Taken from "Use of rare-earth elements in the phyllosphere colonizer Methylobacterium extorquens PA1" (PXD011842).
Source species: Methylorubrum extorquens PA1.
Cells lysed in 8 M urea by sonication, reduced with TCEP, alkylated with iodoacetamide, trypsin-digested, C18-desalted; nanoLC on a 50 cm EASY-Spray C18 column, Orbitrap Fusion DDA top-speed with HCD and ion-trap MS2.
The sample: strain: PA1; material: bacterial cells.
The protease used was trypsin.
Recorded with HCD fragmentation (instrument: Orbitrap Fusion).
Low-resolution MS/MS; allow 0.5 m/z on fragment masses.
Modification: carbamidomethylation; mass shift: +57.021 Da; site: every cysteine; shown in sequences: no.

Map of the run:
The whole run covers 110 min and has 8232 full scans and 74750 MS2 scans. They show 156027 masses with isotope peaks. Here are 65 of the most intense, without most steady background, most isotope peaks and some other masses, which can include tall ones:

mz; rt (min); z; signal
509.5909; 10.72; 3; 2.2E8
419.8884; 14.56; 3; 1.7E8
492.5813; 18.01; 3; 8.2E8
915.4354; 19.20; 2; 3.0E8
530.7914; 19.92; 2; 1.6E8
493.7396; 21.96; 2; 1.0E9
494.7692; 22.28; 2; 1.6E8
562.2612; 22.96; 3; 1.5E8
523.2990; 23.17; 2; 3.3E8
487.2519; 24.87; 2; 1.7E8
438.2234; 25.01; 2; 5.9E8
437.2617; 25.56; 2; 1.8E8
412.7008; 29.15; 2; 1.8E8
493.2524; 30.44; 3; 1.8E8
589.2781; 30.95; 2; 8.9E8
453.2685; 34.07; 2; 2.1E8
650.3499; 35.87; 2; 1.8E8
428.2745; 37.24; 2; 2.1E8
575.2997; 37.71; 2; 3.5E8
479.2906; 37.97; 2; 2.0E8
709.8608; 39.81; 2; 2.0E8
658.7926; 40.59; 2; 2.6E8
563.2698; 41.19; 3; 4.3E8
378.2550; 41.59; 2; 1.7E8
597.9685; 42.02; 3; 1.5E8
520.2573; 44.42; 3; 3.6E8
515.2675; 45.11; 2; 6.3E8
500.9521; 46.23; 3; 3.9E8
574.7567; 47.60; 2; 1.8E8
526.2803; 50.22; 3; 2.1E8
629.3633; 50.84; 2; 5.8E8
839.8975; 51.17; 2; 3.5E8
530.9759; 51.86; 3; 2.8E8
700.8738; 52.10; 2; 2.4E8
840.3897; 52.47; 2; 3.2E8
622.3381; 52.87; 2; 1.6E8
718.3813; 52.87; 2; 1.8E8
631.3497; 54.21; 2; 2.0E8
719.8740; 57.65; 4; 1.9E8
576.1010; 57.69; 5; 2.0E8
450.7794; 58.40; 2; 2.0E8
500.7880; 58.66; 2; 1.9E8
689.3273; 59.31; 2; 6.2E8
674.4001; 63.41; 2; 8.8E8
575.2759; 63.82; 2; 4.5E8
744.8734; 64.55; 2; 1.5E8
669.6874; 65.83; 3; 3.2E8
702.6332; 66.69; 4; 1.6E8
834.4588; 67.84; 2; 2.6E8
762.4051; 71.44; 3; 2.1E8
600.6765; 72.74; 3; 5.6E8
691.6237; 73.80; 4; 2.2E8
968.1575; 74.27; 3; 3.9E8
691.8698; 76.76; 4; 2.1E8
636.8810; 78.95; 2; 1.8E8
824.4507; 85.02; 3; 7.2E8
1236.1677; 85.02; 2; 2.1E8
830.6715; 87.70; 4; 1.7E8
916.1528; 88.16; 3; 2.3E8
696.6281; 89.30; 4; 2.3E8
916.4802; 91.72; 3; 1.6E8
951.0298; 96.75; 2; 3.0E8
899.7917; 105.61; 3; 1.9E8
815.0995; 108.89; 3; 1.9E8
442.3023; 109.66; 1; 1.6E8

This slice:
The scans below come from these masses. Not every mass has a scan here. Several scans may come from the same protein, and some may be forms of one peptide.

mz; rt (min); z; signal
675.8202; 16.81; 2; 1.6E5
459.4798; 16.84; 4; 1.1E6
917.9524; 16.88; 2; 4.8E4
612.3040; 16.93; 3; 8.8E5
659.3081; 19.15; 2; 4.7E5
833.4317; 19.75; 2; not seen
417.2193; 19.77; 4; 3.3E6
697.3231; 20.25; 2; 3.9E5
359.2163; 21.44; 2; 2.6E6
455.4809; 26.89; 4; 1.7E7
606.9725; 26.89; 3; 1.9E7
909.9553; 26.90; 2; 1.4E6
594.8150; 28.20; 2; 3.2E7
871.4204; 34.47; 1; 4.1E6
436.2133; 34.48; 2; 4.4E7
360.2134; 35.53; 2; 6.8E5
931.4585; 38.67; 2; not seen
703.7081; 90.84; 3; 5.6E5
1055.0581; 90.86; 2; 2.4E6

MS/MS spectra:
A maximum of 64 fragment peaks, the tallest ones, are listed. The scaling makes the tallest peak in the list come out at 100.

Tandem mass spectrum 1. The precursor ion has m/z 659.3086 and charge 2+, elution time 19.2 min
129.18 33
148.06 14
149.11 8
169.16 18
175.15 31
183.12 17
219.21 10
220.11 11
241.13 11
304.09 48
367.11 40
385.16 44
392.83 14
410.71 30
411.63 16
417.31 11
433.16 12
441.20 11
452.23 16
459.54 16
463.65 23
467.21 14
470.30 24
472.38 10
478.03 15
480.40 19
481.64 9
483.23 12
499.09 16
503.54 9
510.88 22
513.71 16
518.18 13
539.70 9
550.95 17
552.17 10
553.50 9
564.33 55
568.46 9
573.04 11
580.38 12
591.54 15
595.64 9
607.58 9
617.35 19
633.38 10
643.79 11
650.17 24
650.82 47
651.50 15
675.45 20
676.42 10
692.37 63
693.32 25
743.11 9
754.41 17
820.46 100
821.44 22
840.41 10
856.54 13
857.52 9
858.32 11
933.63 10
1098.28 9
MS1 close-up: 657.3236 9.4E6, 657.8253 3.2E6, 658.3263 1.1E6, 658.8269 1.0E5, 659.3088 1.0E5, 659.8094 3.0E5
Top hit: (-17.03)-QADSIKQMEER
Confidence: very strong, 99%
Protein: Methanol dehydrogenase [cytochrome c] subunit 2 (mxaI, A0A2N9AL61, Methylorubrum extorquens)
Labelled peaks: 820.46 (y6) | 692.37 (y5) | 564.33 (y4) | 304.09 (y2) | 385.16 (b4) | 367.11 (b4-H2O) | 175.15 (y1) | 410.71 (y6^2) | 693.32 (y5+i) | 470.30 (a5) | 510.88 (y8^2) | 821.44 (y6+i) | 183.12 (b2) | 754.41 (b7) | 433.16 (y3) | 933.63 (y7) | 568.46 (y9^2)

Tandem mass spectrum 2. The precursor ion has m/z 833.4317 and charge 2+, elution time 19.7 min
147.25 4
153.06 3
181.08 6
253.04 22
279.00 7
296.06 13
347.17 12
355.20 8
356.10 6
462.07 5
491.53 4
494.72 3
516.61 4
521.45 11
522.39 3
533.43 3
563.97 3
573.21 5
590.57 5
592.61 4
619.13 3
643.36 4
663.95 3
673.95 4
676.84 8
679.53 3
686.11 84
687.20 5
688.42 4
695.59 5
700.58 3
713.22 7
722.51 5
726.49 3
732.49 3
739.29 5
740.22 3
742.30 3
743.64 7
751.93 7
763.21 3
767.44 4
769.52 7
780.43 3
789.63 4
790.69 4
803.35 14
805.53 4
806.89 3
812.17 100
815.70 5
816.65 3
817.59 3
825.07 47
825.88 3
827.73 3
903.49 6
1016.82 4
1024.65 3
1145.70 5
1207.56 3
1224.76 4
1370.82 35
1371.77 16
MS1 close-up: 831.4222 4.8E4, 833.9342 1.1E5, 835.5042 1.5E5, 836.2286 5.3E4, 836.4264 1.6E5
Top hit: (+43.01)-HDPKELNKQADSIK
Confidence: strong, 90%
Protein: Methanol dehydrogenase [cytochrome c] subunit 2 (mxaI, A0A2N9AL61, Methylorubrum extorquens)
Labelled peaks: 686.11 (y12^2) | 1370.82 (y12) | 1371.77 (y12+i) | 296.06 (b2) | 347.17 (y3) | 521.45 (b4) | 181.08 (b1) | 903.49 (y8) | 1145.70 (y10) | 462.07 (y4) | 789.63 (y7) | 643.36 (y6-H2O) | 147.25 (y1) | 533.43 (y5) | 522.39 (b4+i) | 153.06 (a1)

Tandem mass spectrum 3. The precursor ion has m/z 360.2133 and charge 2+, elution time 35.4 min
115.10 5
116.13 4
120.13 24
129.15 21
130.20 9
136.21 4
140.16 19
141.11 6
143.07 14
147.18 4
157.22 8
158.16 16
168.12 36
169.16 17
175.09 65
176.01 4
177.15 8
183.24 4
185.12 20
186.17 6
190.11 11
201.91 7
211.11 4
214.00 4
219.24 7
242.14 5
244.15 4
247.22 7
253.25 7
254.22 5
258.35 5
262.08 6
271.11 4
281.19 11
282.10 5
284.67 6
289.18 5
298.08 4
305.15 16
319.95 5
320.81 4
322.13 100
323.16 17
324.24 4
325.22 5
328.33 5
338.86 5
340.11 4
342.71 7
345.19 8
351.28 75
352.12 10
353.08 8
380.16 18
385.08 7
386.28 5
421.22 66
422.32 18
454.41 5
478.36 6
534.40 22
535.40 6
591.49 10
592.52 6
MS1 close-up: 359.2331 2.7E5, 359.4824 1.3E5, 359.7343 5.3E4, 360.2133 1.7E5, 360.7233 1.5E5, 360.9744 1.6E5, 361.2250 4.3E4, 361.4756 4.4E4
Top hit: IAVGGFR
Confidence: very weak, 30%
Labelled peaks: 322.13 (y2) | 351.28 (precursor-H2O^2) | 175.09 (y1) | 120.13 (imm F) | 185.12 (b2) | 380.16 (b5-H2O) | 305.15 (y2-NH3) | 158.16 (y1-NH3)

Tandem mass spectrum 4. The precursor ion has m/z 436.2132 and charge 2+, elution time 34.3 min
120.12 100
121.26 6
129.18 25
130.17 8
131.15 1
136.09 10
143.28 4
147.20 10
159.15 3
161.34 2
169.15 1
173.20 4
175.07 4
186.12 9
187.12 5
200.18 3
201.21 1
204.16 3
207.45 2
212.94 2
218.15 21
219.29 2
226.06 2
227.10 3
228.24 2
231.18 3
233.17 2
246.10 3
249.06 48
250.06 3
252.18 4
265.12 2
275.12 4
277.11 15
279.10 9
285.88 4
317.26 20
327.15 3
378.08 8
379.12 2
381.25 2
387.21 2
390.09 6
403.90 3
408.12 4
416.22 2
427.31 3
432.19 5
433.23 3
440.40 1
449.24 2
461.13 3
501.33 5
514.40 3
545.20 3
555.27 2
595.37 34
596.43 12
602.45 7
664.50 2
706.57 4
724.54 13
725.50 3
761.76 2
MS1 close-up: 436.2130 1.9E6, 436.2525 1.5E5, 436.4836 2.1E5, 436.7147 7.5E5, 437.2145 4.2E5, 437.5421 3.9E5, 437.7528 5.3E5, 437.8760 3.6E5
Top hit: FEYDVAK
Confidence: very strong, 99%
Protein: Methanol dehydrogenase [cytochrome c] subunit 2 (mxaI, A0A2N9AL61, Methylorubrum extorquens)
Labelled peaks: 249.06 (a2) | 595.37 (y5) | 129.18 (y1-H2O) | 218.15 (y2) | 317.26 (y3) | 277.11 (b2) | 724.54 (y6) | 596.43 (y5+i) | 136.09 (imm Y) | 147.20 (y1) | 432.19 (y4) | 725.50 (y6+i) | 200.18 (y2-H2O) | 555.27 (b4)

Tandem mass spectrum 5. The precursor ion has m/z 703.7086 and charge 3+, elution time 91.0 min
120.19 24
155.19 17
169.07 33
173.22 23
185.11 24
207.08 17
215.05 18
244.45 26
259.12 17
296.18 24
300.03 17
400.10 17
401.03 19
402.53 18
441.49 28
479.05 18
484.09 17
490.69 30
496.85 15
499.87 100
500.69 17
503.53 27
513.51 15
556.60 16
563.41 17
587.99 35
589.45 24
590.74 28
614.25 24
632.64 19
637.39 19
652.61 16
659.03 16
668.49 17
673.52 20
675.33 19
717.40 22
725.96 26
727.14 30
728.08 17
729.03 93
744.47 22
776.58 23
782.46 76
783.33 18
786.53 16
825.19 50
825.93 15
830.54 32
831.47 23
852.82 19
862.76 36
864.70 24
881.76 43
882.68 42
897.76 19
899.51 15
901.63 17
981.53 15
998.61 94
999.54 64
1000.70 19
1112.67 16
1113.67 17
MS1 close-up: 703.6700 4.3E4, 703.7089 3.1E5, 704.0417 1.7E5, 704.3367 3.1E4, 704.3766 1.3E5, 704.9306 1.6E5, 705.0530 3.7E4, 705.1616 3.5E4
Top hit: VGGDAVDIATVLPALEETNPK
Confidence: very strong, 99%
Protein: Cyclase dehydrase (TK0001_3565, A0A2N9AS12, Methylorubrum extorquens)
Labelled peaks: 499.87 (b11^2) | 998.61 (y9 or b11) | 830.54 (y7) | 490.69 (b11-H2O^2) | 614.25 (b7) | 717.40 (y6) | 901.63 (y8) | 400.10 (b5 or b9^2) | 556.60 (y10^2 or b12^2) | 899.51 (b10) | 981.53 (y9-NH3) | 825.93 (b17^2)

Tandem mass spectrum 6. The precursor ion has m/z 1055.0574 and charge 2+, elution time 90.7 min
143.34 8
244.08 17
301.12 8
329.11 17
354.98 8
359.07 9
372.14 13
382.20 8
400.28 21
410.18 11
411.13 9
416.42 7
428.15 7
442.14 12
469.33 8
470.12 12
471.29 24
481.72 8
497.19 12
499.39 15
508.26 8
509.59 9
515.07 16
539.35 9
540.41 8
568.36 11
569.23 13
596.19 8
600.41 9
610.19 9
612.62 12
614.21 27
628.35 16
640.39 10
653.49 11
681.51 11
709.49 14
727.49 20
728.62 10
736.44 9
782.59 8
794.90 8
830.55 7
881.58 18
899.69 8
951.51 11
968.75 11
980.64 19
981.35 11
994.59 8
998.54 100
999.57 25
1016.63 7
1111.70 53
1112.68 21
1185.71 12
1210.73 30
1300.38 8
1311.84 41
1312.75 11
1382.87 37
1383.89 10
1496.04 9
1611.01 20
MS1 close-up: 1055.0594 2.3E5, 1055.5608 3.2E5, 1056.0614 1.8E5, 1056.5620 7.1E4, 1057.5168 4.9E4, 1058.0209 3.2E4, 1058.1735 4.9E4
Top hit: VGGDAVDIATVLPALEETNPK
Confidence: very strong, 99%
Protein: Cyclase dehydrase (TK0001_3565, A0A2N9AS12, Methylorubrum extorquens)
Labelled peaks: 998.54 (y9 or b11) | 1111.70 (y10) | 1311.84 (y12) | 1382.87 (y13) | 1210.73 (y11) | 471.29 (a6) | 400.28 (b5) | 1112.68 (y10+i) | 727.49 (b8) | 1611.01 (y15) | 980.64 (b11-H2O or y9-H2O) | 881.58 (b10-H2O) | 329.11 (b4) | 499.39 (b6) | 709.49 (b8-H2O) | 1312.75 (y12+i) | 1383.89 (y13+i) | 728.62 (b8+i) | 1496.04 (y14) | 899.69 (b10) | 301.12 (a4) | 382.20 (b5-H2O) | 830.55 (y7)

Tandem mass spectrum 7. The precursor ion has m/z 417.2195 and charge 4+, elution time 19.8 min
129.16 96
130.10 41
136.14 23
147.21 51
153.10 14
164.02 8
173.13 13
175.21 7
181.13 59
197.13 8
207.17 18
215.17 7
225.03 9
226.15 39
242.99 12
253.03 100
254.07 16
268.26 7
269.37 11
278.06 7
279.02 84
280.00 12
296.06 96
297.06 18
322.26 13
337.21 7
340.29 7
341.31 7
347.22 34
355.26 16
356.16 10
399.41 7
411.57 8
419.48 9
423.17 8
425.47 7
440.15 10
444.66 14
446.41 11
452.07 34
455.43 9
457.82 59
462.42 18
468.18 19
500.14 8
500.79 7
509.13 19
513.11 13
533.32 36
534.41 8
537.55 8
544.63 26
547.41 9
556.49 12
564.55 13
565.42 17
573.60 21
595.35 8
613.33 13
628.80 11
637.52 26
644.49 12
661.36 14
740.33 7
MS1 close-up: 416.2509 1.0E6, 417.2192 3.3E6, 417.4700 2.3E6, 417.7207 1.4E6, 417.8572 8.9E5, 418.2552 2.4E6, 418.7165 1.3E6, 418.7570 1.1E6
Same neutral mass as scan 2, at another charge and at about the same time. Recurring here: that scan's b1, b2, y1, y3, y4 and y5.
Top hit: (+43.01)-HDPKELNKQADSIK
Confidence: moderate, 80%
Protein: Methanol dehydrogenase [cytochrome c] subunit 2 (mxaI, A0A2N9AL61, Methylorubrum extorquens), if the peptide is right
Labelled peaks: 129.16 (y1-H2O) | 296.06 (b2) | 457.82 (y12^3) | 181.13 (b1) | 147.21 (y1) | 533.32 (y5) | 347.22 (y3) | 637.52 (y11^2) | 573.60 (y10^2) | 509.13 (y9^2) | 462.42 (y4) | 661.36 (y6) | 153.10 (a1) | 534.41 (y5+i) | 197.13 (b3^2) | 278.06 (b2-H2O) | 425.47 (y11^3) | 268.26 (a2)

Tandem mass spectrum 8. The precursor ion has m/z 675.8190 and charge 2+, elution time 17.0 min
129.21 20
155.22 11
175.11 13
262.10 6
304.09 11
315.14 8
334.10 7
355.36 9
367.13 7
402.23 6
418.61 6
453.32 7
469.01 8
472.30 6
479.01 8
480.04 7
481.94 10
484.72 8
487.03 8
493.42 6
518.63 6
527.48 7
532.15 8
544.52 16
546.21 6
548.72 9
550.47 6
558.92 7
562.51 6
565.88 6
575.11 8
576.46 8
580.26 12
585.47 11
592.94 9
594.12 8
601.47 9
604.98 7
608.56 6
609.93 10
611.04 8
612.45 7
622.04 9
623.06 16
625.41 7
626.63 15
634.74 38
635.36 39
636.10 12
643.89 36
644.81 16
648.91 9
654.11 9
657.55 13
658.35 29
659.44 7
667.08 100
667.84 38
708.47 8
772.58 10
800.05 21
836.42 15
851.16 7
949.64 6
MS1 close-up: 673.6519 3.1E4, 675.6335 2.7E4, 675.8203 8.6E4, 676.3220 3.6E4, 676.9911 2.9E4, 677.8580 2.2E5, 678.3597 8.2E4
Top hit: QADSIKQM(+15.99)EER
Confidence: very strong, 99%
Protein: Methanol dehydrogenase [cytochrome c] subunit 2 (mxaI, A0A2N9AL61, Methylorubrum extorquens)
Labelled peaks: 667.08 (precursor-H2O^2) | 836.42 (y6) | 175.11 (y1) | 580.26 (y4) | 304.09 (y2) | 708.47 (y5) | 315.14 (b3) | 576.46 (y9^2) | 625.41 (b6-H2O) | 949.64 (y7) | 402.23 (b4)

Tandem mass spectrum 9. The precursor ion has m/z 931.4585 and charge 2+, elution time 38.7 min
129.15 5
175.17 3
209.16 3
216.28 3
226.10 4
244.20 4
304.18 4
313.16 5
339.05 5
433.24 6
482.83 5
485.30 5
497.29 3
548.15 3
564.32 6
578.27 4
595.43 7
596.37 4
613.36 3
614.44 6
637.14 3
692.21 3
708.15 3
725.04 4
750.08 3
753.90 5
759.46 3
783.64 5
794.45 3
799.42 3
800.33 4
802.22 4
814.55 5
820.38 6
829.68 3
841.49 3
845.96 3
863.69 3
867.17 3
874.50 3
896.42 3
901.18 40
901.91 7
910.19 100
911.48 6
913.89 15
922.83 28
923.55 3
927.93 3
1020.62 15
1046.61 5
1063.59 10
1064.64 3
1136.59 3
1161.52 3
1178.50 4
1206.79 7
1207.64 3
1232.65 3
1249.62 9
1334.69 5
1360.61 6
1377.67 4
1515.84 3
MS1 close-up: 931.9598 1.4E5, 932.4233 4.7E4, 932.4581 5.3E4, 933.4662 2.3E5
Relative to scan 1, this peptide measures about 544.30 Da heavier. Recurring here: scan 1's y1, y2, y3, y4 and y5.
Top hit: ELNKQADSIK(+43.01)QMEER
Confidence: weak, 50%
Protein: Methanol dehydrogenase [cytochrome c] subunit 2 (mxaI, A0A2N9AL61, Methylorubrum extorquens), if the peptide is right
Labelled peaks: 922.83 (precursor-H2O^2) | 1063.59 (y8) | 1249.62 (y10) | 595.43 (b5-H2O) | 564.32 (y4) | 1360.61 (y11-NH3) | 433.24 (y3) | 485.30 (b4) | 1046.61 (y8-NH3) | 304.18 (y2) | 1178.50 (y9) | 1377.67 (y11) | 613.36 (b5) | 692.21 (y5) | 175.17 (y1) | 1161.52 (y9-NH3) | 1064.64 (y8+i) | 799.42 (b7) | 1232.65 (y10-NH3)

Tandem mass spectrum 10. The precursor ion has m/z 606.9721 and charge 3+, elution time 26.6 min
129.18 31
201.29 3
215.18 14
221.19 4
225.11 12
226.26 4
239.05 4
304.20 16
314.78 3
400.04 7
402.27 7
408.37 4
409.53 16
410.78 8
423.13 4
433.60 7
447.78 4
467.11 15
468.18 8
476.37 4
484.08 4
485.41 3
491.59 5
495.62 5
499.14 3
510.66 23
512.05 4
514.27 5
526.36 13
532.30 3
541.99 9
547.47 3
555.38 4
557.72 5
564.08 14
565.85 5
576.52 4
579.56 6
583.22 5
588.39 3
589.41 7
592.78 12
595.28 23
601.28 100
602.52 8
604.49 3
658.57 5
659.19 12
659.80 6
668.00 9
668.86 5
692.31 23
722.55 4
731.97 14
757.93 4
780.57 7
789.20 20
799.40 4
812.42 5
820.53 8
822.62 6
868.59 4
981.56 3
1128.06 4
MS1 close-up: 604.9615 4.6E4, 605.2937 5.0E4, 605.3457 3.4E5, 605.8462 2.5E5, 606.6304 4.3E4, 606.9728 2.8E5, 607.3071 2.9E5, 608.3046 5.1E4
Against scan 1, the neutral mass is about 501.29 Da heavier. Shared peaks include scan 1's y2, y5, y6 and y8^2.
Top hit: ELNKQADSIKQMEER
Confidence: very strong, 99%
Protein: Methanol dehydrogenase [cytochrome c] subunit 2 (mxaI, A0A2N9AL61, Methylorubrum extorquens)
Labelled peaks: 601.28 (precursor-H2O^3) | 510.66 (y8^2) | 692.31 (y5) | 789.20 (y13^2) | 304.20 (y2) | 467.11 (y7^2 or b4-H2O) | 731.97 (y12^2) | 564.08 (y4 or y14^3) | 215.18 (a2) | 526.36 (y13^3) | 225.11 (b2-H2O) | 659.19 (y11-H2O^2 or y11-NH3^2) | 668.00 (y11^2) | 820.53 (y6) | 799.40 (b7) | 485.41 (b4) | 981.56 (b9-H2O)

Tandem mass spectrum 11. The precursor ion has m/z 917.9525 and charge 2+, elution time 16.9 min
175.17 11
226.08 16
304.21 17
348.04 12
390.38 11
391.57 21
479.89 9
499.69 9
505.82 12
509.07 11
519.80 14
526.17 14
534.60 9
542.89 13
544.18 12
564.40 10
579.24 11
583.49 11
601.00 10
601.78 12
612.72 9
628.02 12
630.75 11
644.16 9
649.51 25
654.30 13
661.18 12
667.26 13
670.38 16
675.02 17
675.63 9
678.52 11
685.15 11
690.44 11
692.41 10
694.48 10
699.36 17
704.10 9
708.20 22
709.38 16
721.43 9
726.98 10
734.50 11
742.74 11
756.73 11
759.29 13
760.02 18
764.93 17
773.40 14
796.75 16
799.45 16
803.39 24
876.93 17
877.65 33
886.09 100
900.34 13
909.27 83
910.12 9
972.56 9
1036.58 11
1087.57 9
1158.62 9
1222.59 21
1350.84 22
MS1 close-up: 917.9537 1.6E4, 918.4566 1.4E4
Compared with scan 10, this peptide measures about 16.00 Da heavier. The peaks in common include scan 10's b7 and y2. Moved by the same mass: that scan's y5 to 708.20.
Top hit: ELNKQADSIKQM(+15.99)EER
Confidence: very strong, 99%
Protein: Methanol dehydrogenase [cytochrome c] subunit 2 (mxaI, A0A2N9AL61, Methylorubrum extorquens)
Labelled peaks: 909.27 (precursor-H2O^2) | 1350.84 (y11) | 708.20 (y5) | 1222.59 (y10) | 304.21 (y2) | 799.45 (b7) | 175.17 (y1) | 1036.58 (y8)

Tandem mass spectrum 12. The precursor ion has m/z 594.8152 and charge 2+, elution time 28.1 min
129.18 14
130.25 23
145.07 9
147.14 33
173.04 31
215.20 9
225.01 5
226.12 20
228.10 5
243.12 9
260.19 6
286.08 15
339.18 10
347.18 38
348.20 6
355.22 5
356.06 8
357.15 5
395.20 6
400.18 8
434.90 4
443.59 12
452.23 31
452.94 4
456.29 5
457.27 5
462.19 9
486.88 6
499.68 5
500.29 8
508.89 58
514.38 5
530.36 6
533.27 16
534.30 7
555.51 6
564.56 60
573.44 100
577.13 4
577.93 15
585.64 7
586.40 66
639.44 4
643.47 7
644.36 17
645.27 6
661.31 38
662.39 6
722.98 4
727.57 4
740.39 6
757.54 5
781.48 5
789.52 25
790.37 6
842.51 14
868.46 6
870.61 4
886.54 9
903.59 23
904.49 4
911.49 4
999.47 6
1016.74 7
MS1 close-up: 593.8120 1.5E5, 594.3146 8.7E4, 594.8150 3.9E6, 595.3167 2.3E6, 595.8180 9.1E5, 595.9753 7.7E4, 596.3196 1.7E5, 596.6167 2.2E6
Compared with scan 2, this peptide measures about 477.23 Da lighter. Shared peaks include scan 2's y1, y3, y4, y5, y7 and y8.
Top hit: (+43.01)-ELNKQADSIK
Confidence: strong, 90%
Protein: Methanol dehydrogenase [cytochrome c] subunit 2 (mxaI, A0A2N9AL61, Methylorubrum extorquens)
Labelled peaks: 508.89 (y9^2) | 347.18 (y3) | 661.31 (y6) | 147.14 (y1) | 173.04 (b1) | 452.23 (y8^2) | 789.52 (y7) | 903.59 (y8) | 644.36 (y6-NH3) | 533.27 (y5) | 286.08 (b2) | 129.18 (y1-H2O) | 842.51 (b7) | 462.19 (y4) | 886.54 (y8-NH3) | 243.12 (y2-NH3) | 145.07 (a1) | 500.29 (a4) | 400.18 (b3) | 534.30 (y5+i) | 645.27 (y6-NH3+i) | 790.37 (y7+i) | 662.39 (y6+i) | 260.19 (y2) | 395.20 (y7^2) | 999.47 (y9-NH3) | 911.49 (b8-H2O) | 904.49 (y8+i) | 639.44 (b5-NH3)

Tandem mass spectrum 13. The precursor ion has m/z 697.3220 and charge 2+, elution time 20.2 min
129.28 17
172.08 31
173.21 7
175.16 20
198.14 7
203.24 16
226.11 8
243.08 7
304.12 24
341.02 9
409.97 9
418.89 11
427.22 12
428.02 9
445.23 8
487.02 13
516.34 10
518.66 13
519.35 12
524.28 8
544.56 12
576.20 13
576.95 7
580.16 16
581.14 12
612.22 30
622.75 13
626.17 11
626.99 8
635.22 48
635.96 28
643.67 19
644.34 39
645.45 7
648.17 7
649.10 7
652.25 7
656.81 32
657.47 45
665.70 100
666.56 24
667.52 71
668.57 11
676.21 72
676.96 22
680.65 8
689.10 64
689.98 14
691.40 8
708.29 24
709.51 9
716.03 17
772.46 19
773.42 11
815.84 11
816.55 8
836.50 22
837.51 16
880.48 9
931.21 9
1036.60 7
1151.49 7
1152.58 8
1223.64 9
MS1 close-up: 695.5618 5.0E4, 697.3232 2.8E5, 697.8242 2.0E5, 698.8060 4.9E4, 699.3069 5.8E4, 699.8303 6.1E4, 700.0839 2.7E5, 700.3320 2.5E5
Relative to scan 8, the neutral mass is about 43.01 Da heavier. The peaks in common include scan 8's y1, y2, y4, y5, y6 and y9^2. Shifted by that mass: scan 8's b4 to 445.23.
Top hit: (+43.01)-QADSIKQM(+15.99)EER
Confidence: strong, 85%
Protein: Methanol dehydrogenase [cytochrome c] subunit 2 (mxaI, A0A2N9AL61, Methylorubrum extorquens)
Labelled peaks: 172.08 (b1) | 612.22 (y10^2) | 708.29 (y5) | 304.12 (y2) | 836.50 (y6) | 175.16 (y1) | 580.16 (y4) | 518.66 (y8^2) | 576.20 (y9^2) | 427.22 (b4-H2O) | 418.89 (y6^2) | 341.02 (b3-NH3) | 445.23 (b4) | 691.40 (y5-NH3) | 226.11 (b2-NH3) | 243.08 (b2) | 1036.60 (y8) | 1151.49 (y9)

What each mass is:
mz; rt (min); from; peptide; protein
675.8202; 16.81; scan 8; QADSIKQM(+15.99)EER; mxaI
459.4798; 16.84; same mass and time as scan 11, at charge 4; ELNKQADSIKQM(+15.99)EER; mxaI
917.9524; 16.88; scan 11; ELNKQADSIKQM(+15.99)EER; mxaI
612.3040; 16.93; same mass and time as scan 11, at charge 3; ELNKQADSIKQM(+15.99)EER; mxaI
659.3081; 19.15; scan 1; (-17.03)-QADSIKQMEER; mxaI
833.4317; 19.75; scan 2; (+43.01)-HDPKELNKQADSIK; mxaI
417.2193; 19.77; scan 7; (+43.01)-HDPKELNKQADSIK (uncertain); mxaI, if the peptide is right
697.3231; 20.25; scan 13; (+43.01)-QADSIKQM(+15.99)EER; mxaI
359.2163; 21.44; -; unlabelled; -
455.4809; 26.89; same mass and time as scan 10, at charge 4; ELNKQADSIKQMEER; mxaI
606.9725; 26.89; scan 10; ELNKQADSIKQMEER; mxaI
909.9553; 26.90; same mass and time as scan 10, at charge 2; ELNKQADSIKQMEER; mxaI
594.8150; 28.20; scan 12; (+43.01)-ELNKQADSIK; mxaI
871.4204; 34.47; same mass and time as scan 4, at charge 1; FEYDVAK; mxaI
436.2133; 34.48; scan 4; FEYDVAK; mxaI
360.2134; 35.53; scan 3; IAVGGFR (only a guess); -
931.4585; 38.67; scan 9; ELNKQADSIK(+43.01)QMEER (uncertain); mxaI, if the peptide is right
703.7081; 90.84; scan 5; VGGDAVDIATVLPALEETNPK; Cyclase dehydrase (A0A2N9AS12)
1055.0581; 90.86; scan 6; VGGDAVDIATVLPALEETNPK; Cyclase dehydrase (A0A2N9AS12)

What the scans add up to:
- Scans 1, 2, 4, 8, 10, 11, 12 and 13: 5 peptides of Methanol dehydrogenase [cytochrome c] subunit 2 (mxaI, A0A2N9AL61, Methylorubrum extorquens). These scans cover residues 54-72 and 86-92 of its 96 residues. Scans 7 and 9 may belong here too.